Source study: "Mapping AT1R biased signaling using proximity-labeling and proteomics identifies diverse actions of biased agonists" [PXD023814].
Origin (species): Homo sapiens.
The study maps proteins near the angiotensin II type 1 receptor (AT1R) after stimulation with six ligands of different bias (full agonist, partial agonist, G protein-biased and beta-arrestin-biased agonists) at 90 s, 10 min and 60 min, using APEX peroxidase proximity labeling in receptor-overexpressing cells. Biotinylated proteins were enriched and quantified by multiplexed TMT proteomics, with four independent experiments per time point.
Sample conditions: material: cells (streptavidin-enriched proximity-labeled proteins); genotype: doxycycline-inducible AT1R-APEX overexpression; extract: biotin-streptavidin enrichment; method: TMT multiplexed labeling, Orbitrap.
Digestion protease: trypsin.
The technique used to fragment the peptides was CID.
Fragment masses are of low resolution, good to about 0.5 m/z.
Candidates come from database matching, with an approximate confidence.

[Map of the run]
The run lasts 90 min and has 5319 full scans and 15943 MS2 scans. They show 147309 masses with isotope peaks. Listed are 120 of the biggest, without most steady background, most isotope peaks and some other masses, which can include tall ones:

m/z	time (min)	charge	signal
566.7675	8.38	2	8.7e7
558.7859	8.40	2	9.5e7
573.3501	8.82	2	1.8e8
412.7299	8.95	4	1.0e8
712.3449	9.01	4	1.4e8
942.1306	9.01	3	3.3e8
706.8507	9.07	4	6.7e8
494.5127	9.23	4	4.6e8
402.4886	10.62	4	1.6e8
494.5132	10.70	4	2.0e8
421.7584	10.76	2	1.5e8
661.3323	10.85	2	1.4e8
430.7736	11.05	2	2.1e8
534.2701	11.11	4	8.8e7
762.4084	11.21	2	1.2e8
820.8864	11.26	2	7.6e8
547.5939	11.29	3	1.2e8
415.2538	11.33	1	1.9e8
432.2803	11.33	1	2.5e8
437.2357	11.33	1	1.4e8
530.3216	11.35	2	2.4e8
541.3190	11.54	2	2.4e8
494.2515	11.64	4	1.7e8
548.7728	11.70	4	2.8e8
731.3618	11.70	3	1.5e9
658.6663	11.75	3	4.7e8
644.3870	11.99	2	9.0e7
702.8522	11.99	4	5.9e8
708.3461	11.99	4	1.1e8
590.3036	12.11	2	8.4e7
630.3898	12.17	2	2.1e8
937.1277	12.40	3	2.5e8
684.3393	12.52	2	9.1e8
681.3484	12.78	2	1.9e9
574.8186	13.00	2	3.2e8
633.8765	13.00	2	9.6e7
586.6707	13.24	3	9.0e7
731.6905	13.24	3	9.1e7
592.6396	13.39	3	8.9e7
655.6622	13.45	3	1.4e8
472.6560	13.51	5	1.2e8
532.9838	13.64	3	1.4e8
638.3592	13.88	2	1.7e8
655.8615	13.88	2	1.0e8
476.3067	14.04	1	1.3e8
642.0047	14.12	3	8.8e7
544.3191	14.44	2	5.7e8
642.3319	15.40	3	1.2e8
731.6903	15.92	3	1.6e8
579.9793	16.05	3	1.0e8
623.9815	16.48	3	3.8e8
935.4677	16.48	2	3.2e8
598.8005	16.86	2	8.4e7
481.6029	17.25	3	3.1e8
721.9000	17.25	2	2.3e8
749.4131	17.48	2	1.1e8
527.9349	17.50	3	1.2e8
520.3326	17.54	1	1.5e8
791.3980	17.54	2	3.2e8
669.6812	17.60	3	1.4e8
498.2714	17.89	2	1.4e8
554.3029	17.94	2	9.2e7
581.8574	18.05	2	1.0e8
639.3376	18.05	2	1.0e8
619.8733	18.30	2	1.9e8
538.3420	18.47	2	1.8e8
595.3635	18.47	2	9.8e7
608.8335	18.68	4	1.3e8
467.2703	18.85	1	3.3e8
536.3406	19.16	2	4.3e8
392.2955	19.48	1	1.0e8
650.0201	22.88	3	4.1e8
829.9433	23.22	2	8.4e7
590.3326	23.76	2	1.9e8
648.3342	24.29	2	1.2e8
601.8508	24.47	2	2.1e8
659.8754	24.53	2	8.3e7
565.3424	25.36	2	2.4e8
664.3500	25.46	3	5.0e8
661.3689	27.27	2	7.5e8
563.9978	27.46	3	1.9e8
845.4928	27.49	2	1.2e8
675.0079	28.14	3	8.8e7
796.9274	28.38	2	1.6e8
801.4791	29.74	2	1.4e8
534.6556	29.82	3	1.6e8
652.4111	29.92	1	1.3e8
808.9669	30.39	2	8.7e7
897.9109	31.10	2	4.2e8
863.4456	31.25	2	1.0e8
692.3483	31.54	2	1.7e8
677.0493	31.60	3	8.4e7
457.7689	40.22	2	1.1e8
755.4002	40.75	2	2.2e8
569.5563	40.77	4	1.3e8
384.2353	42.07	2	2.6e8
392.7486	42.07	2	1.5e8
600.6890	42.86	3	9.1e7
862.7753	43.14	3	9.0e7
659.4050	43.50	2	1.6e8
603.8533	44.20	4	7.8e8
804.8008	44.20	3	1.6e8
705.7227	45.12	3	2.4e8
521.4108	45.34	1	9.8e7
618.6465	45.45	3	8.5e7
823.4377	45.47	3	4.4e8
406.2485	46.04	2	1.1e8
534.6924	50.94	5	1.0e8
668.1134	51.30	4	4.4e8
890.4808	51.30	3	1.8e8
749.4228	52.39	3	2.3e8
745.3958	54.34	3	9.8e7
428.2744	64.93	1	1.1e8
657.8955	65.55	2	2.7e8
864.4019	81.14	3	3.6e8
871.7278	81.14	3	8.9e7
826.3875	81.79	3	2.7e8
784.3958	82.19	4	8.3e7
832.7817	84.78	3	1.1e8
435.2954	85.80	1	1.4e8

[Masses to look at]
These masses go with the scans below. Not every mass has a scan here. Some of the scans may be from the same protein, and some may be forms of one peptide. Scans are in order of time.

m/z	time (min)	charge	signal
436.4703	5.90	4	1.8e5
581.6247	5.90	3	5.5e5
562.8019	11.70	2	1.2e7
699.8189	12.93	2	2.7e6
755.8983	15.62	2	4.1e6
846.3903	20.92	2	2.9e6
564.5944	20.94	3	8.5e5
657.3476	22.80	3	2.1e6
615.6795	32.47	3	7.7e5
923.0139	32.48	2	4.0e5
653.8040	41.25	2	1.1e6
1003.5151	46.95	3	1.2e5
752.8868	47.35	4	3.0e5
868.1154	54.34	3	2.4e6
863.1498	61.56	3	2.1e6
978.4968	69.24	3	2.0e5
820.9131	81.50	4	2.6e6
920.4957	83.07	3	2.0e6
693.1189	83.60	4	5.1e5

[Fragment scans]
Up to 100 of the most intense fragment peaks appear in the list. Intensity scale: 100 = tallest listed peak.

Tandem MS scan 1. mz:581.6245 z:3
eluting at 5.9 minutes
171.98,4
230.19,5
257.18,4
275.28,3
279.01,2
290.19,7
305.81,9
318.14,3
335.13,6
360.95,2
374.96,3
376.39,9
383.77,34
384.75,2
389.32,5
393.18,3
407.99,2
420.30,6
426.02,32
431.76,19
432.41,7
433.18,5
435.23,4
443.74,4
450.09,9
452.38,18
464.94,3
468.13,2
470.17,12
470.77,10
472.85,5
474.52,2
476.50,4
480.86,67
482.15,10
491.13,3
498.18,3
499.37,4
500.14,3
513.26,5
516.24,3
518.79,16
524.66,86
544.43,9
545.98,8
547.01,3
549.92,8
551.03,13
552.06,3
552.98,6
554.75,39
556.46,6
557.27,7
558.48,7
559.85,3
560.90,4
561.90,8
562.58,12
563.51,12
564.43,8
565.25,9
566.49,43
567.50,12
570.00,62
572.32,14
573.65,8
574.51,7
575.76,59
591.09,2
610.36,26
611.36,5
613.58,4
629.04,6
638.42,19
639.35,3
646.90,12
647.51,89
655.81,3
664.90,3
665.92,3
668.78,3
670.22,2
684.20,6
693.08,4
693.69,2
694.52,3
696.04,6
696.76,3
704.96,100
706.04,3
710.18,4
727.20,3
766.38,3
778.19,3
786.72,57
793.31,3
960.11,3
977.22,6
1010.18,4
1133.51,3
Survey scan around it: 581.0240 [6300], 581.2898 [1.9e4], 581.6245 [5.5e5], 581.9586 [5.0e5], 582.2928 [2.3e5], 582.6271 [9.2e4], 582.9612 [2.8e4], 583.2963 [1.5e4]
Shortlist:
1. GNYDEGFGHRPHK[TMT6plex] - almost certain, 99%
Source protein: LIM domain and actin-binding protein 1 (LIMA1, Q9UHB6)
Peak labels:
b2: 171.98
y3(2+): 305.81
b3: 335.13
y1: 376.39
b4: 450.09
y5(2+): 452.38
y6(2+): 480.86
y2: 513.26
y11(3+): 524.66
y7(2+): 554.75
y12(3+): 562.58
precursor-18(3+): 575.76
y3: 610.36
y3 isotope: 611.36
y9-18(2+): 638.42
y9(2+): 647.51
y10(2+): 704.96
y11(2+): 786.72
b10: 1133.51

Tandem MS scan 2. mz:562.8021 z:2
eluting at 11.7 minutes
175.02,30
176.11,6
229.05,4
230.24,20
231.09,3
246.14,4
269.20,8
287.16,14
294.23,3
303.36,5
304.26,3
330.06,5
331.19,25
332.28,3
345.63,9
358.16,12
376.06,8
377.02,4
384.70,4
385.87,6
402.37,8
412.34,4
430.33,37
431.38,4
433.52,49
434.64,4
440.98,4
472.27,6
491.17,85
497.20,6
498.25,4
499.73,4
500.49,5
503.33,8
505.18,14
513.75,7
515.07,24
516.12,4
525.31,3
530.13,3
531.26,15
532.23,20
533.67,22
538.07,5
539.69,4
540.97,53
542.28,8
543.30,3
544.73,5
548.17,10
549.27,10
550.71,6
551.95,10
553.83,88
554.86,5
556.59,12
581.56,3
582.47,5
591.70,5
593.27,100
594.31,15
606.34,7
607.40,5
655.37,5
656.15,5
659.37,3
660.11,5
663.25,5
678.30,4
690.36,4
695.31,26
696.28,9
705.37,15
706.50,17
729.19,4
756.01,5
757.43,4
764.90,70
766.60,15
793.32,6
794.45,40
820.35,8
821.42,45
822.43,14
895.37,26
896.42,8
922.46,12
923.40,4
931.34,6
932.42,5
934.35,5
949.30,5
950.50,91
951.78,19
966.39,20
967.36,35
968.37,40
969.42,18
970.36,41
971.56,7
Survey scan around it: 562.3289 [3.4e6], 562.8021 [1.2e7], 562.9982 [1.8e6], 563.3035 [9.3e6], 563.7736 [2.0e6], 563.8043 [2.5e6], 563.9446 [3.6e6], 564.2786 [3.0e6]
Shortlist:
1. [TMT6plex]-TVYPMER - more likely than not, 80%
Source protein: LIM domain and actin-binding protein 1 (LIMA1, Q9UHB6) (or a close relative), if the peptide is right
Peak labels:
y1: 175.02
y2-17: 287.16
b1: 331.19
b2-18: 412.34
b2: 430.33
b2 isotope: 431.38
y4: 532.23
precursor-18(2+): 553.83
b3: 593.27
b3 isotope: 594.31
y5-17: 678.30
b4: 690.36
y5: 695.31
y5 isotope: 696.28
y6: 794.45
b5: 821.42
b5 isotope: 822.43
a6: 922.46
b6: 950.50

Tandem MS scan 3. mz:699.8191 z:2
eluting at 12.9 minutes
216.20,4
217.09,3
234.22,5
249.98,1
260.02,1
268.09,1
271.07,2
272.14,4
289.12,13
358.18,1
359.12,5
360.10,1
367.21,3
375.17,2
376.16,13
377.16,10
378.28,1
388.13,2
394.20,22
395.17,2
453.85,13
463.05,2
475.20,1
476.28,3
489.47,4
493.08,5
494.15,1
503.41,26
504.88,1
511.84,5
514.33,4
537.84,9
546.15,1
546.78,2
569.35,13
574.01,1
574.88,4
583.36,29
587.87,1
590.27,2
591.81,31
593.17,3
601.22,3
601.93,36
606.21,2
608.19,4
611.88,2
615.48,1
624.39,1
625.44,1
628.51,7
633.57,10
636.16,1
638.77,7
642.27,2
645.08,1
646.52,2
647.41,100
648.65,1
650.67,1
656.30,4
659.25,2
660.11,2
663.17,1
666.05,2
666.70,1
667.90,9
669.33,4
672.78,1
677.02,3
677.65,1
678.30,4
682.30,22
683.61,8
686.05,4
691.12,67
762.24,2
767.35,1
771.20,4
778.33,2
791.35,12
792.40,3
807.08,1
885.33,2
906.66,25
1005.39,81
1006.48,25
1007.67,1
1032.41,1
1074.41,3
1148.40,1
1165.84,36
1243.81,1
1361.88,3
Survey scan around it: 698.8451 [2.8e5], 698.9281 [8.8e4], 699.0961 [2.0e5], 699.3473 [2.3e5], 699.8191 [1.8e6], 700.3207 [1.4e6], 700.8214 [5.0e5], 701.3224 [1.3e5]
Shortlist:
1. [TMT6plex]-HFNYDVC[Carbamidomethyl]QS - almost certain, 99%
Source protein: Utrophin (UTRN, P46939)
Peak labels:
y2-18: 216.20
y2: 234.22
b1: 367.21
y3-18: 376.16
y3: 394.20
y3 isotope: 395.17
b5(2+): 453.85
y4-17: 476.28
b6(2+): 503.41
b2: 514.33
b7(2+): 583.36
y5-18: 590.27
y5: 608.19
b3: 628.51
b8(2+): 647.41
precursor-18(2+): 691.12
y6: 771.20
b4: 791.35
b4 isotope: 792.40
y7: 885.33
b5: 906.66
b6: 1005.39
b6 isotope: 1006.48
b7: 1165.84

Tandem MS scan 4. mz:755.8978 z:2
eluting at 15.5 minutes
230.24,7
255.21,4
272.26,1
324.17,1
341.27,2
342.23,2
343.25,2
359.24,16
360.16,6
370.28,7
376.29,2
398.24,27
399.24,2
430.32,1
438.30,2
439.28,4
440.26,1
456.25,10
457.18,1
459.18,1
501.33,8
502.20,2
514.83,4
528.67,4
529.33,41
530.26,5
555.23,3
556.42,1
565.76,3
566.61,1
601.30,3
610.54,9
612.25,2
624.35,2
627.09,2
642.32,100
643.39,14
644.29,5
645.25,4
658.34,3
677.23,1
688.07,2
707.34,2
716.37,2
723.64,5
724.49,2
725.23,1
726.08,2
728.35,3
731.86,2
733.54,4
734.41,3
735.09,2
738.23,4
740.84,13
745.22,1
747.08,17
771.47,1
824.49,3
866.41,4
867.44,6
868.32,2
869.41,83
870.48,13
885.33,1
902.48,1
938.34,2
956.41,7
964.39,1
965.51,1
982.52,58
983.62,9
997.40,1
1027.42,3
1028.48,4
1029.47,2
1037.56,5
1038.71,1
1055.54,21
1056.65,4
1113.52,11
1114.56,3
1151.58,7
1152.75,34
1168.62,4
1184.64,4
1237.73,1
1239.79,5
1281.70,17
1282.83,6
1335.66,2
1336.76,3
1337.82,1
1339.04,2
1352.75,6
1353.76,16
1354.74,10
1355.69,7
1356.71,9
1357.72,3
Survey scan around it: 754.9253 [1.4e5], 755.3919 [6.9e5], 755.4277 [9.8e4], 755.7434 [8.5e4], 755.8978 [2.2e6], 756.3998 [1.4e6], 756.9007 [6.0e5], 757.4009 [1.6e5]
Shortlist:
1. [TMT6plex]-PAMPQDSVPSPR - almost certain, 99%
Source protein: ATP-citrate synthase (ACLY, P53396)
Peak labels:
y2-17: 255.21
y3-18: 341.27
y3: 359.24
a2: 370.28
b2: 398.24
b2 isotope: 399.24
y4-17: 439.28
y4-17 isotope: 440.26
y4: 456.25
y4 isotope: 457.18
a3: 501.33
b3: 529.33
b3 isotope: 530.26
y5: 555.23
y5 isotope: 556.42
y6-18: 624.35
y6: 642.32
y6 isotope: 643.39
precursor-18(2+): 747.08
y8-18: 867.44
b6: 869.41
b6 isotope: 870.48
b7: 956.41
y9: 982.52
y9 isotope: 983.62
b8-18: 1037.56
b8-18 isotope: 1038.71
b8: 1055.54
b8 isotope: 1056.65
y10: 1113.52
y10 isotope: 1114.56
b9: 1152.75
y11: 1184.64
b11: 1336.76
b11 isotope: 1337.82

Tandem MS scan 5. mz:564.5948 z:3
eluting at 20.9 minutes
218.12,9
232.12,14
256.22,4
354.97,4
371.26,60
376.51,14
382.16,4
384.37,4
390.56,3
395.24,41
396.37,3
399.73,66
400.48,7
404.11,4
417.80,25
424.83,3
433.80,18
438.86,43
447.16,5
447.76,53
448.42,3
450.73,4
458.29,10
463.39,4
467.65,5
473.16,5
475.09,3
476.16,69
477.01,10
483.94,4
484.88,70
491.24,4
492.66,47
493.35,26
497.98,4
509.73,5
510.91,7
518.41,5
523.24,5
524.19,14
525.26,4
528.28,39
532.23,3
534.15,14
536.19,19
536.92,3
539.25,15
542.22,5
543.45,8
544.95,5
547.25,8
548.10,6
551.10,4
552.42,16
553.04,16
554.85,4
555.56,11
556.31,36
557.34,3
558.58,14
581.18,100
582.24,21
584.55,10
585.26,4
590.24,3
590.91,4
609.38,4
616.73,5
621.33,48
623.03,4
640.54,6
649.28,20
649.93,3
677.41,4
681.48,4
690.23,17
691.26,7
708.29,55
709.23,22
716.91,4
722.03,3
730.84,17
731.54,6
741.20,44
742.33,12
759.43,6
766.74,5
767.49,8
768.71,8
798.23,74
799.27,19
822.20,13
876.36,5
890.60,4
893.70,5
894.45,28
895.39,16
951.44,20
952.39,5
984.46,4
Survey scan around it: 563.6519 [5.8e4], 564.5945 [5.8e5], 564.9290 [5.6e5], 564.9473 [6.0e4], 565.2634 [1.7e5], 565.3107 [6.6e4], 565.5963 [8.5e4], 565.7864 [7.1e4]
Shortlist:
1. [TMT6plex]-EVYSWGC[Carbamidomethyl]GEYGR - almost certain, 99%
Source protein: Serine/threonine-protein kinase Nek9 (NEK9, Q8TD19)
Peak labels:
y2: 232.12
y6(2+): 371.26
y3: 395.24
y3 isotope: 396.37
y7(2+): 399.73
b2: 458.29
b6(2+): 476.16
y8(2+): 492.66
y4: 524.19
y4 isotope: 525.26
y9(2+): 536.19
b7-18(2+): 547.25
b7(2+): 556.31
precursor-18(3+): 558.58
y5: 581.18
y5 isotope: 582.24
b3: 621.33
b9(2+): 649.28
b4-18: 690.23
b4-18 isotope: 691.26
b4: 708.29
b4 isotope: 709.23
b10(2+): 730.84
y6: 741.20
y6 isotope: 742.33
y7: 798.23
y7 isotope: 799.27
b5-18: 876.36
b5: 894.45
b5 isotope: 895.39
b6: 951.44
b6 isotope: 952.39

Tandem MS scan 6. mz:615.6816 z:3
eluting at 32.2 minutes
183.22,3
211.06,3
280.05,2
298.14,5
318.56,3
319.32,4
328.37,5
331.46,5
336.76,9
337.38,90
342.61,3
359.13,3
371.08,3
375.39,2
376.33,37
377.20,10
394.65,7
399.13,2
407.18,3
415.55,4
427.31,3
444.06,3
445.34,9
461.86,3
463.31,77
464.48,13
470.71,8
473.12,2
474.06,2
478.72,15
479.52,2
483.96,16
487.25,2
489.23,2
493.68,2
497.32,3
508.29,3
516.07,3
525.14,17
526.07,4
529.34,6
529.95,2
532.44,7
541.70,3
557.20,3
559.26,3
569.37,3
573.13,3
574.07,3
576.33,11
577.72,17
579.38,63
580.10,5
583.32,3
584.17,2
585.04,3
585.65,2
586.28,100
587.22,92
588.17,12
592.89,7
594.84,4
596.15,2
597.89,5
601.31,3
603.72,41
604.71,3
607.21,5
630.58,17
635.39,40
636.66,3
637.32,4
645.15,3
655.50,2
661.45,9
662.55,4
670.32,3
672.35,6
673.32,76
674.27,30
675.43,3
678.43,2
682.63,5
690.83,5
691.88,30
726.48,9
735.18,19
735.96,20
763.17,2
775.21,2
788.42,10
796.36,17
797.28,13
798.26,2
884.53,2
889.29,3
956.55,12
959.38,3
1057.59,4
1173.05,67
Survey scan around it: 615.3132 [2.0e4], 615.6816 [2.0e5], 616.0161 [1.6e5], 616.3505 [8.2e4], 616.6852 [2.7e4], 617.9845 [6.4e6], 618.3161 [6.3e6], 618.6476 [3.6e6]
Shortlist:
1. [TMT6plex]-QEVPIC[Carbamidomethyl]TDPISK[TMT6plex] - highly likely, 90%
Source protein: Constitutive coactivator of peroxisome proliferator-activated receptor gamma (FAM120B, Q96EK7)
Peak labels:
y4(2+): 337.38
y1: 376.33
y1 isotope: 377.20
y6(2+) or y2-18: 445.34
y2: 463.31
y2 isotope: 464.48
b6(2+): 478.72
b2: 487.25
y7(2+): 525.14
y3: 576.33
b8-18(2+): 577.72
b3: 586.28
y9(2+): 630.58
b9(2+): 635.39
y4: 673.32
y4 isotope: 674.27
b10(2+): 691.88
b11-18(2+): 726.48
b11(2+) or y11-18(2+): 735.18
y5: 788.42
b5: 796.36
b6: 956.55
b7: 1057.59

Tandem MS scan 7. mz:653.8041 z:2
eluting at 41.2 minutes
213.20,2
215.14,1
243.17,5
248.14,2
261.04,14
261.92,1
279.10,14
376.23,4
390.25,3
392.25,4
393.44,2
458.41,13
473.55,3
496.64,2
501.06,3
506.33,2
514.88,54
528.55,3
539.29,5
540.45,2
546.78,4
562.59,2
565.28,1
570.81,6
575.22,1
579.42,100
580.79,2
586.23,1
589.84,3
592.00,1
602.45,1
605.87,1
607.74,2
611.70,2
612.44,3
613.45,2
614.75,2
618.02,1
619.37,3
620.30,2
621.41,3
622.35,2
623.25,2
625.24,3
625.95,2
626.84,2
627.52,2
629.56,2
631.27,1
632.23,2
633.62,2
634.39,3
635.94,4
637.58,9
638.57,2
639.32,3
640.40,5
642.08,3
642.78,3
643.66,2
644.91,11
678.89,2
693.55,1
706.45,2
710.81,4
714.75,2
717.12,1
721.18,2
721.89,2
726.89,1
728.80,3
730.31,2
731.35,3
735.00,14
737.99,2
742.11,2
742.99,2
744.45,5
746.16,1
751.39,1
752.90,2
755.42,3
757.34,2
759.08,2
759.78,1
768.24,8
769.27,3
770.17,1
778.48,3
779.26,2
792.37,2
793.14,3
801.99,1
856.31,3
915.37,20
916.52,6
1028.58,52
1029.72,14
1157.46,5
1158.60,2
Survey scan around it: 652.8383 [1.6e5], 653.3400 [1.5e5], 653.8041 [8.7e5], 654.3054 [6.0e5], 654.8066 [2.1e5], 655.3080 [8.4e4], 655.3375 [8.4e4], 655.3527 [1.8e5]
Shortlist:
1. [TMT6plex]-YSC[Carbamidomethyl]QFIEM - almost certain, 99%
Source protein: ATP-citrate synthase (ACLY, P53396)
Peak labels:
y2-18: 261.04
y2: 279.10
y3: 392.25
y3 isotope: 393.44
y4: 539.29
y4 isotope: 540.45
a3: 612.44
b3: 640.40
precursor-18(2+): 644.91
b4: 768.24
b4 isotope: 769.27
b5: 915.37
b5 isotope: 916.52
b6: 1028.58
b6 isotope: 1029.72
b7: 1157.46
b7 isotope: 1158.60

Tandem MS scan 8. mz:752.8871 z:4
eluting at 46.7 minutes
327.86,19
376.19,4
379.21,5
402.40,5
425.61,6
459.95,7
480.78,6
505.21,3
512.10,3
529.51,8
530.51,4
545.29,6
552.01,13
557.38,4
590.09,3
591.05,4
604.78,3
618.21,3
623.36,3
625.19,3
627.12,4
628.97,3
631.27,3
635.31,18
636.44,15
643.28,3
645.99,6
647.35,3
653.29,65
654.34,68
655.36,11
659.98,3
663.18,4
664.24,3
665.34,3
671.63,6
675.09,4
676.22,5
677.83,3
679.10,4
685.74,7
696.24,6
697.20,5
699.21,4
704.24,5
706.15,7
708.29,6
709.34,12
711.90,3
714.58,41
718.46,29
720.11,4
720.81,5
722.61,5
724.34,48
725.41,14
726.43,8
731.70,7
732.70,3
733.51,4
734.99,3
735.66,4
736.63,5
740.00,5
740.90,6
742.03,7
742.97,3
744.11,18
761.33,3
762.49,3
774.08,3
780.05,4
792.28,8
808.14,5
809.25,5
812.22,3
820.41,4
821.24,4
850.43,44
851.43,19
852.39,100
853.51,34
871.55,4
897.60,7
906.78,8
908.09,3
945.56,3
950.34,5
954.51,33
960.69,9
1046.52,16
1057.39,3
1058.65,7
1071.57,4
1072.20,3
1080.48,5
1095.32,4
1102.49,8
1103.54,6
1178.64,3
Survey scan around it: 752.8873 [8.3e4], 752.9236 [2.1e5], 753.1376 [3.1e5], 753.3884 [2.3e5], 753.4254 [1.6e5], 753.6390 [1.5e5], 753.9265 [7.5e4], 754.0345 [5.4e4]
Shortlist:
1. [TMT6plex]-TYETPPPSPGLDPTFSNQPVPPDAVR - almost certain, 99%
Source protein: MAGUK p55 subfamily member 2 (MPP2, Q14168)
Peak labels:
y6(2+): 327.86
b8(2+): 552.01
y5: 557.38
b3: 623.36
y6: 654.34
y6 isotope: 655.36
y13(2+): 714.58
b4: 724.34
b4 isotope: 725.41
y8: 850.43
y8 isotope: 851.43
y20(2+): 1046.52
b8: 1102.49
b8 isotope: 1103.54

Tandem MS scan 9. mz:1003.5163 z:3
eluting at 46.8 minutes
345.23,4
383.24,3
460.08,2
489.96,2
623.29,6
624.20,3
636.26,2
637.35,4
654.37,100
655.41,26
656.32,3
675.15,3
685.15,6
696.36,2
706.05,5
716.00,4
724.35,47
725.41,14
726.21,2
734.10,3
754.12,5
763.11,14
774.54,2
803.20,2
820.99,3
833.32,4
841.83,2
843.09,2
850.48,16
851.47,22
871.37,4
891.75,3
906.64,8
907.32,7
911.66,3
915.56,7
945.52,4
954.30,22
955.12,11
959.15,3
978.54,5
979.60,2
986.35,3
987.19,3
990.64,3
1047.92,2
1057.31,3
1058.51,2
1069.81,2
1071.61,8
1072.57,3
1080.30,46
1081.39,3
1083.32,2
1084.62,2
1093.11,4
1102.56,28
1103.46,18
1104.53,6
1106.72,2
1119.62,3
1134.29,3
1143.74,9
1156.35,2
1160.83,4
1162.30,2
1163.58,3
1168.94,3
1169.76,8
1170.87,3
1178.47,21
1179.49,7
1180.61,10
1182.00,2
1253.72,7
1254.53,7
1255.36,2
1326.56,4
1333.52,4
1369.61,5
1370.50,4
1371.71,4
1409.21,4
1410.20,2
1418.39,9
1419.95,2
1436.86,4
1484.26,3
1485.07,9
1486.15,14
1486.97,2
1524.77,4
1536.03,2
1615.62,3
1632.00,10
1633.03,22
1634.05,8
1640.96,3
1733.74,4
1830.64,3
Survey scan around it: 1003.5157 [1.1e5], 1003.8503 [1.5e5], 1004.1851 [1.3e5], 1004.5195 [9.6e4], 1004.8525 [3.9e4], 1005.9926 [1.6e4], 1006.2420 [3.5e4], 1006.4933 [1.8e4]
Same neutral mass as scan 8, at another charge and at about the same time. Recurring here: scan 8's b3, b4, b8, y6 and y8.
Shortlist:
1. [TMT6plex]-TYETPPPSPGLDPTFSNQPVPPDAVR - almost certain, 99%
Source protein: MAGUK p55 subfamily member 2 (MPP2, Q14168)
Peak labels:
y3: 345.23
b3: 623.29
y6-17: 637.35
y6: 654.37
y6 isotope: 655.41
a4: 696.36
b4: 724.35
b4 isotope: 725.41
y14(2+): 763.11
y8: 850.48
b15(2+): 915.56
y18(2+): 954.30
b16(2+): 959.15
y9: 978.54
y9 isotope: 979.60
b18(2+): 1080.30
b8-18: 1084.62
b8: 1102.56
b8 isotope: 1103.46
b20(2+): 1178.47
y14: 1524.77

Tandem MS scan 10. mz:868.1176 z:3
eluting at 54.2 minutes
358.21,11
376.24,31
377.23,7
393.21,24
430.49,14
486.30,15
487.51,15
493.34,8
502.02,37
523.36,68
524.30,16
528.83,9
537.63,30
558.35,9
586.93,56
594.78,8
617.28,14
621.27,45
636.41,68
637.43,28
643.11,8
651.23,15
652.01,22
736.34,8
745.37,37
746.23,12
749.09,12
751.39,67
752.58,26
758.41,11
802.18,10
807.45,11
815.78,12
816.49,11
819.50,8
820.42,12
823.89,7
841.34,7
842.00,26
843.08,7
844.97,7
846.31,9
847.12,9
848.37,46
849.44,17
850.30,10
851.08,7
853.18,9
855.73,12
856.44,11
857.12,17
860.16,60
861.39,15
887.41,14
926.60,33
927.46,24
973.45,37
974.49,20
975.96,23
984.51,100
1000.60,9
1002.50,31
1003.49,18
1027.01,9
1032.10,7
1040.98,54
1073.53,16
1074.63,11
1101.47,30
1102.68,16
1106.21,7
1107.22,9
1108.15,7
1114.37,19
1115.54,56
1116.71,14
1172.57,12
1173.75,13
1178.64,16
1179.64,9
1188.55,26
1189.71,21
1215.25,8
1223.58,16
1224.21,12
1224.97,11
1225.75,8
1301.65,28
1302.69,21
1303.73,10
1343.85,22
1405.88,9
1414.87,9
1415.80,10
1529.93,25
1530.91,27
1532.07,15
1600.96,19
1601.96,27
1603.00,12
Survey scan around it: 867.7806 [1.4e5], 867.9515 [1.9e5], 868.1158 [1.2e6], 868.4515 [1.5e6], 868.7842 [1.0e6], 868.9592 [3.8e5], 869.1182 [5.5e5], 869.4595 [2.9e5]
Shortlist:
1. [TMT6plex]-QQMQDIQAEIDAHNDIFK[TMT6plex] - almost certain, 99%
Source protein: Utrophin (UTRN, P46939)
Peak labels:
b1: 358.21
y1: 376.24
y1 isotope: 377.23
b2: 486.30
y2: 523.36
y2 isotope: 524.30
b8(2+): 586.93
y8(2+): 594.78
b3: 617.28
y3: 636.41
y3 isotope: 637.43
b9(2+) or y9(2+): 651.23
b4: 745.37
b4 isotope: 746.23
y4: 751.39
y4 isotope: 752.58
b14(2+): 926.60
b6: 973.45
b6 isotope: 974.49
y6: 1002.50
y6 isotope: 1003.49
b16(2+): 1040.98
y7: 1073.53
y7 isotope: 1074.63
b7: 1101.47
b8: 1172.57
y8: 1188.55
y8 isotope: 1189.71
y9 or b9: 1301.65

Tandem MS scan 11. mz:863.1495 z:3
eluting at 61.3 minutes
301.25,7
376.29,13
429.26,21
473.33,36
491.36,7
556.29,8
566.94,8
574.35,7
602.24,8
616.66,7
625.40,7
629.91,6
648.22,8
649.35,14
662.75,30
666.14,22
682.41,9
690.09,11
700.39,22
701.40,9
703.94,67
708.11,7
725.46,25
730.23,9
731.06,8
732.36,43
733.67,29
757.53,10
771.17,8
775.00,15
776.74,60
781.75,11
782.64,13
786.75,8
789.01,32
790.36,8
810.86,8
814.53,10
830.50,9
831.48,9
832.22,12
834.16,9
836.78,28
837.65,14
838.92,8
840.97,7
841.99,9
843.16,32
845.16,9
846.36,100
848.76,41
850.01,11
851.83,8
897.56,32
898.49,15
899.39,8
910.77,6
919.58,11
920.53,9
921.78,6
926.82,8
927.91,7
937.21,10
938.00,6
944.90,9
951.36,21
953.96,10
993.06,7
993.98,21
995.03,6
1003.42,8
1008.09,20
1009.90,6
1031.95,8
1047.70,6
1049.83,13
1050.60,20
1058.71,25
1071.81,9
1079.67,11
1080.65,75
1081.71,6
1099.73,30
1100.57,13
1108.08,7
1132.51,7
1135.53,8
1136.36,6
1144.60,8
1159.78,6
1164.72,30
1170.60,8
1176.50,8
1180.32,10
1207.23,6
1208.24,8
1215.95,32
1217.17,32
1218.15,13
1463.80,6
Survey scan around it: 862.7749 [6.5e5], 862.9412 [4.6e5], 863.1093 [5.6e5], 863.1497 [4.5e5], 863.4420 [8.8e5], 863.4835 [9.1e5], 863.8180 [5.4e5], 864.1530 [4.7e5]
Shortlist: no confident match

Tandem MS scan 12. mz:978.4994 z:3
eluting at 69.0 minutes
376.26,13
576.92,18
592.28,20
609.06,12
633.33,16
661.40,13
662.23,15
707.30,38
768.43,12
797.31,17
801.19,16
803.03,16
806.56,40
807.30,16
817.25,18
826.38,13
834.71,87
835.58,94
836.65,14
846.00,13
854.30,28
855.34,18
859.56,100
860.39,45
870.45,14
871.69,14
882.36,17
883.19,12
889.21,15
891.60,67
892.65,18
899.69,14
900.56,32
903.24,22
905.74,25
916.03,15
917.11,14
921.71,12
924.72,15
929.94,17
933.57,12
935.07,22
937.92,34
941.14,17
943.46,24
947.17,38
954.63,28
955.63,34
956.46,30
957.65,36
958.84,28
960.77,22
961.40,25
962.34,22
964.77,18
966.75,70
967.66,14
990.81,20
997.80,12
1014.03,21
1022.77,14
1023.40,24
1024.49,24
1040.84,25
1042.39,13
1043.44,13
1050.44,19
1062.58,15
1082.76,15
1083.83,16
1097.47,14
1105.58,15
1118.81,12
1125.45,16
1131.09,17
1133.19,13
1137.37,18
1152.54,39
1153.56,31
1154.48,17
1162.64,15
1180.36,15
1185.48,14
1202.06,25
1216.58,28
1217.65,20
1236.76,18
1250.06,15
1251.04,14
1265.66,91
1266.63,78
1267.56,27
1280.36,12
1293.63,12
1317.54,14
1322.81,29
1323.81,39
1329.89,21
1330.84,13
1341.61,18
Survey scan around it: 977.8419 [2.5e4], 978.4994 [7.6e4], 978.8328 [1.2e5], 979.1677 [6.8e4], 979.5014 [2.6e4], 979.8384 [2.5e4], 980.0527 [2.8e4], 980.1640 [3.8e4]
Shortlist:
1. [TMT6plex]-SYSLDDLEIGPGQLSSSTFDSEK[TMT6plex] - highly likely, 90%
Source protein: LIM domain and actin-binding protein 1 (LIMA1, Q9UHB6)
Peak labels:
y1: 376.26
y3: 592.28
y4: 707.30
b13(2+): 803.03
y13(2+): 806.56
y14(2+): 834.71
y5: 854.30
y5 isotope: 855.34
b14(2+): 859.56
y15(2+): 891.60
b15(2+): 903.24
y6: 955.63
b7: 1023.40
b18(2+): 1040.84
y7: 1042.39
b8: 1152.54
b8 isotope: 1153.56
y9: 1216.58
y9 isotope: 1217.65
b9: 1265.66
b9 isotope: 1266.63

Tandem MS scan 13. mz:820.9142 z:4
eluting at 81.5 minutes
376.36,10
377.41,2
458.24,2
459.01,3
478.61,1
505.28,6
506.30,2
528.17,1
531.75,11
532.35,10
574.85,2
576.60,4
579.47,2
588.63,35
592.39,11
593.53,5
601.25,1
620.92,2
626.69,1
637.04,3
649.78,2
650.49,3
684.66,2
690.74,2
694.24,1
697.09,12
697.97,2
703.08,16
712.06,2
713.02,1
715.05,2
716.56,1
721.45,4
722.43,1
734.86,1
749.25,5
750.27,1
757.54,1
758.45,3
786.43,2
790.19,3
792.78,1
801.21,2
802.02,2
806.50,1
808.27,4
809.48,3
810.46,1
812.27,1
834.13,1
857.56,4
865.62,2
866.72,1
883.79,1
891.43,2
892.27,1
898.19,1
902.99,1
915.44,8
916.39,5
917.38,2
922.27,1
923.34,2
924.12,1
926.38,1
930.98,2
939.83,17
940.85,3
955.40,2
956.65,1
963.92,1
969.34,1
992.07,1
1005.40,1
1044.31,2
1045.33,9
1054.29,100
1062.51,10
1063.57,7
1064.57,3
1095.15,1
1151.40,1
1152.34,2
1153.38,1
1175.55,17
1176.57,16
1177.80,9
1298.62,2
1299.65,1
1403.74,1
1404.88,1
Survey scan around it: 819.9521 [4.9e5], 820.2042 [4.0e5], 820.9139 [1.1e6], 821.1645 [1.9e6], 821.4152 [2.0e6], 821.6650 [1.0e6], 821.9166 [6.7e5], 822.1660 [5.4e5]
Shortlist:
1. [TMT6plex]-ELENAEFIPMPDSPSPLSAAFSESEK[TMT6plex] - almost certain, 99%
Source protein: Serine/threonine-protein kinase Nek9 (NEK9, Q8TD19)
Peak labels:
y1: 376.36
y1 isotope: 377.41
y2: 505.28
y2 isotope: 506.30
b7(2+): 531.75
b8(2+): 588.63
y3: 592.39
y3 isotope: 593.53
y4: 721.45
y4 isotope: 722.43
a5: 758.45
y13(2+): 790.19
b6: 915.44
b6 isotope: 916.39
y16(2+): 939.83
b7: 1062.51
b7 isotope: 1063.57
b8: 1175.55

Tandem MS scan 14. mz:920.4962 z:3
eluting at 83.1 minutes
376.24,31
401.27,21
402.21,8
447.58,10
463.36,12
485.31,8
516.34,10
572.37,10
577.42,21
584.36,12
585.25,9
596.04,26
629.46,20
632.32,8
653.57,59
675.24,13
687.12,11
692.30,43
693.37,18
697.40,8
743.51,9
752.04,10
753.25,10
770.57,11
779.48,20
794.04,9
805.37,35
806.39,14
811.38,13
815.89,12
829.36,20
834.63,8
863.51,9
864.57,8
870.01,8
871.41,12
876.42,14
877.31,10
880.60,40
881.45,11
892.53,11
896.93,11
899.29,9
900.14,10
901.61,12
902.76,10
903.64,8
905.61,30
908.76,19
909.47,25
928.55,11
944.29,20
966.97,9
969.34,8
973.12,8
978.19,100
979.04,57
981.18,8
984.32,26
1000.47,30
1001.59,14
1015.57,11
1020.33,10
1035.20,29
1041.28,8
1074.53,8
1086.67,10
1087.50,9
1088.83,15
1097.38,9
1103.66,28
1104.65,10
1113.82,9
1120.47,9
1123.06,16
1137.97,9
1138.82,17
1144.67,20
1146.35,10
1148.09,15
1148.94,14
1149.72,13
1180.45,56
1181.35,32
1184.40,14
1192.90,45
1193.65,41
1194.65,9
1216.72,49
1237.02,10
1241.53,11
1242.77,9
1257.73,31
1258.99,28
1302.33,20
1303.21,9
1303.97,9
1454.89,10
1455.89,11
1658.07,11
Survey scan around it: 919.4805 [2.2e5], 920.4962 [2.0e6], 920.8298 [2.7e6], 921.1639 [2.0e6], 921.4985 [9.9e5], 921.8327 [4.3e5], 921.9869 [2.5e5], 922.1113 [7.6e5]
Shortlist:
1. [TMT6plex]-QTLDQLSEIGQDVGQLLDNSK[TMT6plex] - almost certain, 99%
Source protein: Utrophin (UTRN, P46939)
Peak labels:
y1: 376.24
y2: 463.36
b3: 572.37
y3: 577.42
y4: 692.30
y4 isotope: 693.37
y12(2+): 752.04
b12-18(2+): 770.57
b12(2+): 779.48
y5: 805.37
y5 isotope: 806.39
b6: 928.55
b16-18(2+): 969.34
y16(2+): 973.12
b16(2+): 978.19
b7: 1015.57
y8-17: 1086.67
y8-17 isotope: 1087.50
y8: 1103.66
y8 isotope: 1104.65
b8: 1144.67
b20(2+): 1192.90
b9: 1257.73

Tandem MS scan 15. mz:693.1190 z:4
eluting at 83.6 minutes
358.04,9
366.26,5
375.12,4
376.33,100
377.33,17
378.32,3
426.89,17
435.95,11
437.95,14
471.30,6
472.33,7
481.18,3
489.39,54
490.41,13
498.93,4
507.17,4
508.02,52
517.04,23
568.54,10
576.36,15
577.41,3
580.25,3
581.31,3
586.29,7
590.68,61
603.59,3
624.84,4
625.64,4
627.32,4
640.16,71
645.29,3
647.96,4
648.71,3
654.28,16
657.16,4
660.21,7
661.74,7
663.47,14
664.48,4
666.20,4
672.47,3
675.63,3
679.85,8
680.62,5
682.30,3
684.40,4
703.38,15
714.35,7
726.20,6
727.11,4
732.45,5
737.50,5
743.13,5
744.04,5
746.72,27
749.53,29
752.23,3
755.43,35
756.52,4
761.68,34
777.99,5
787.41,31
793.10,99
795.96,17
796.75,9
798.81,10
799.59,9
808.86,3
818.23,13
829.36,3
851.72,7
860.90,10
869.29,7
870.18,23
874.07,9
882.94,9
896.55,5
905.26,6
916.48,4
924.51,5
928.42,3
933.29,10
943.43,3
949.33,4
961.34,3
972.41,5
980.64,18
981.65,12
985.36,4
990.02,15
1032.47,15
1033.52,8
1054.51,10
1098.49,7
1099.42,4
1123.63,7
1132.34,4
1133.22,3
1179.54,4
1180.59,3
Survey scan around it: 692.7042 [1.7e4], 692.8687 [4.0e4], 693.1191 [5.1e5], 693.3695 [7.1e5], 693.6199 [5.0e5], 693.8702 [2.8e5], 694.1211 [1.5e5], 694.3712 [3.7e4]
Shortlist:
1. [TMT6plex]-QLDQC[Carbamidomethyl]SAFVNEIETIESSLK[TMT6plex] - highly likely, 90%
Source protein: Utrophin (UTRN, P46939)
Peak labels:
y1: 376.33
y1 isotope: 377.33
b2: 471.30
y2: 489.39
y2 isotope: 490.41
y8(2+): 568.54
y3: 576.36
y3 isotope: 577.41
b3: 586.29
y4: 663.47
y4 isotope: 664.48
b4: 714.35
y11(2+): 746.72
b11(2+): 761.68
y12(2+): 795.96
b12(2+): 818.23
b14(2+): 933.29
b6-18: 943.43
b15-18(2+): 980.64
b7: 1032.47
b7 isotope: 1033.52
b16(2+): 1054.51
b8: 1179.54
b8 isotope: 1180.59

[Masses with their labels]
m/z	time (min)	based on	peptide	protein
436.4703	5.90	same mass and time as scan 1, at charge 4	GNYDEGFGHRPHK[TMT6plex]	LIMA1
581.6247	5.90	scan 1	GNYDEGFGHRPHK[TMT6plex]	LIMA1
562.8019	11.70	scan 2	[TMT6plex]-TVYPMER (uncertain)	LIMA1 (or a close relative), if the peptide is right
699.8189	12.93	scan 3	[TMT6plex]-HFNYDVC[Carbamidomethyl]QS	UTRN
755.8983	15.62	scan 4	[TMT6plex]-PAMPQDSVPSPR	ACLY
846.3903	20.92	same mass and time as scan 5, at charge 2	[TMT6plex]-EVYSWGC[Carbamidomethyl]GEYGR	NEK9
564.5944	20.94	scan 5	[TMT6plex]-EVYSWGC[Carbamidomethyl]GEYGR	NEK9
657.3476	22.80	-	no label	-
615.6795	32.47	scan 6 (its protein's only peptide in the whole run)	[TMT6plex]-QEVPIC[Carbamidomethyl]TDPISK[TMT6plex]	FAM120B (rests on one peptide)
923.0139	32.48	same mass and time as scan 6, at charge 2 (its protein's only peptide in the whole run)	[TMT6plex]-QEVPIC[Carbamidomethyl]TDPISK[TMT6plex]	FAM120B (rests on one peptide)
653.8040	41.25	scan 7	[TMT6plex]-YSC[Carbamidomethyl]QFIEM	ACLY
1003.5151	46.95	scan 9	[TMT6plex]-TYETPPPSPGLDPTFSNQPVPPDAVR	MPP2
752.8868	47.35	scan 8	[TMT6plex]-TYETPPPSPGLDPTFSNQPVPPDAVR	MPP2
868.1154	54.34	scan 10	[TMT6plex]-QQMQDIQAEIDAHNDIFK[TMT6plex]	UTRN
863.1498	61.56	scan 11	no label	-
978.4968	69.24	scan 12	[TMT6plex]-SYSLDDLEIGPGQLSSSTFDSEK[TMT6plex]	LIMA1
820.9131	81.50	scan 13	[TMT6plex]-ELENAEFIPMPDSPSPLSAAFSESEK[TMT6plex]	NEK9
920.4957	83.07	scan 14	[TMT6plex]-QTLDQLSEIGQDVGQLLDNSK[TMT6plex]	UTRN
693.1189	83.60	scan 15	[TMT6plex]-QLDQC[Carbamidomethyl]SAFVNEIETIESSLK[TMT6plex]	UTRN

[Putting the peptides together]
- Scans 1 and 12: 2 peptides of LIM domain and actin-binding protein 1 (LIMA1, Q9UHB6). These scans cover residues 228-250 and 450-462 of its 759 residues. Scan 2 may belong here too.
- Scans 3, 10, 14 and 15: 4 peptides of Utrophin (UTRN, P46939). These scans cover residues 585-605, 1055-1074, 2490-2507 and 3088-3096 of its 3433 residues.
- Scans 4 and 7: 2 peptides of ATP-citrate synthase (ACLY, P53396). These scans cover residues 472-483 and 885-892 of its 1101 residues.
- Scans 5 and 13: 2 peptides of Serine/threonine-protein kinase Nek9 (NEK9, Q8TD19). These scans cover residues 500-511 and 815-840 of its 979 residues.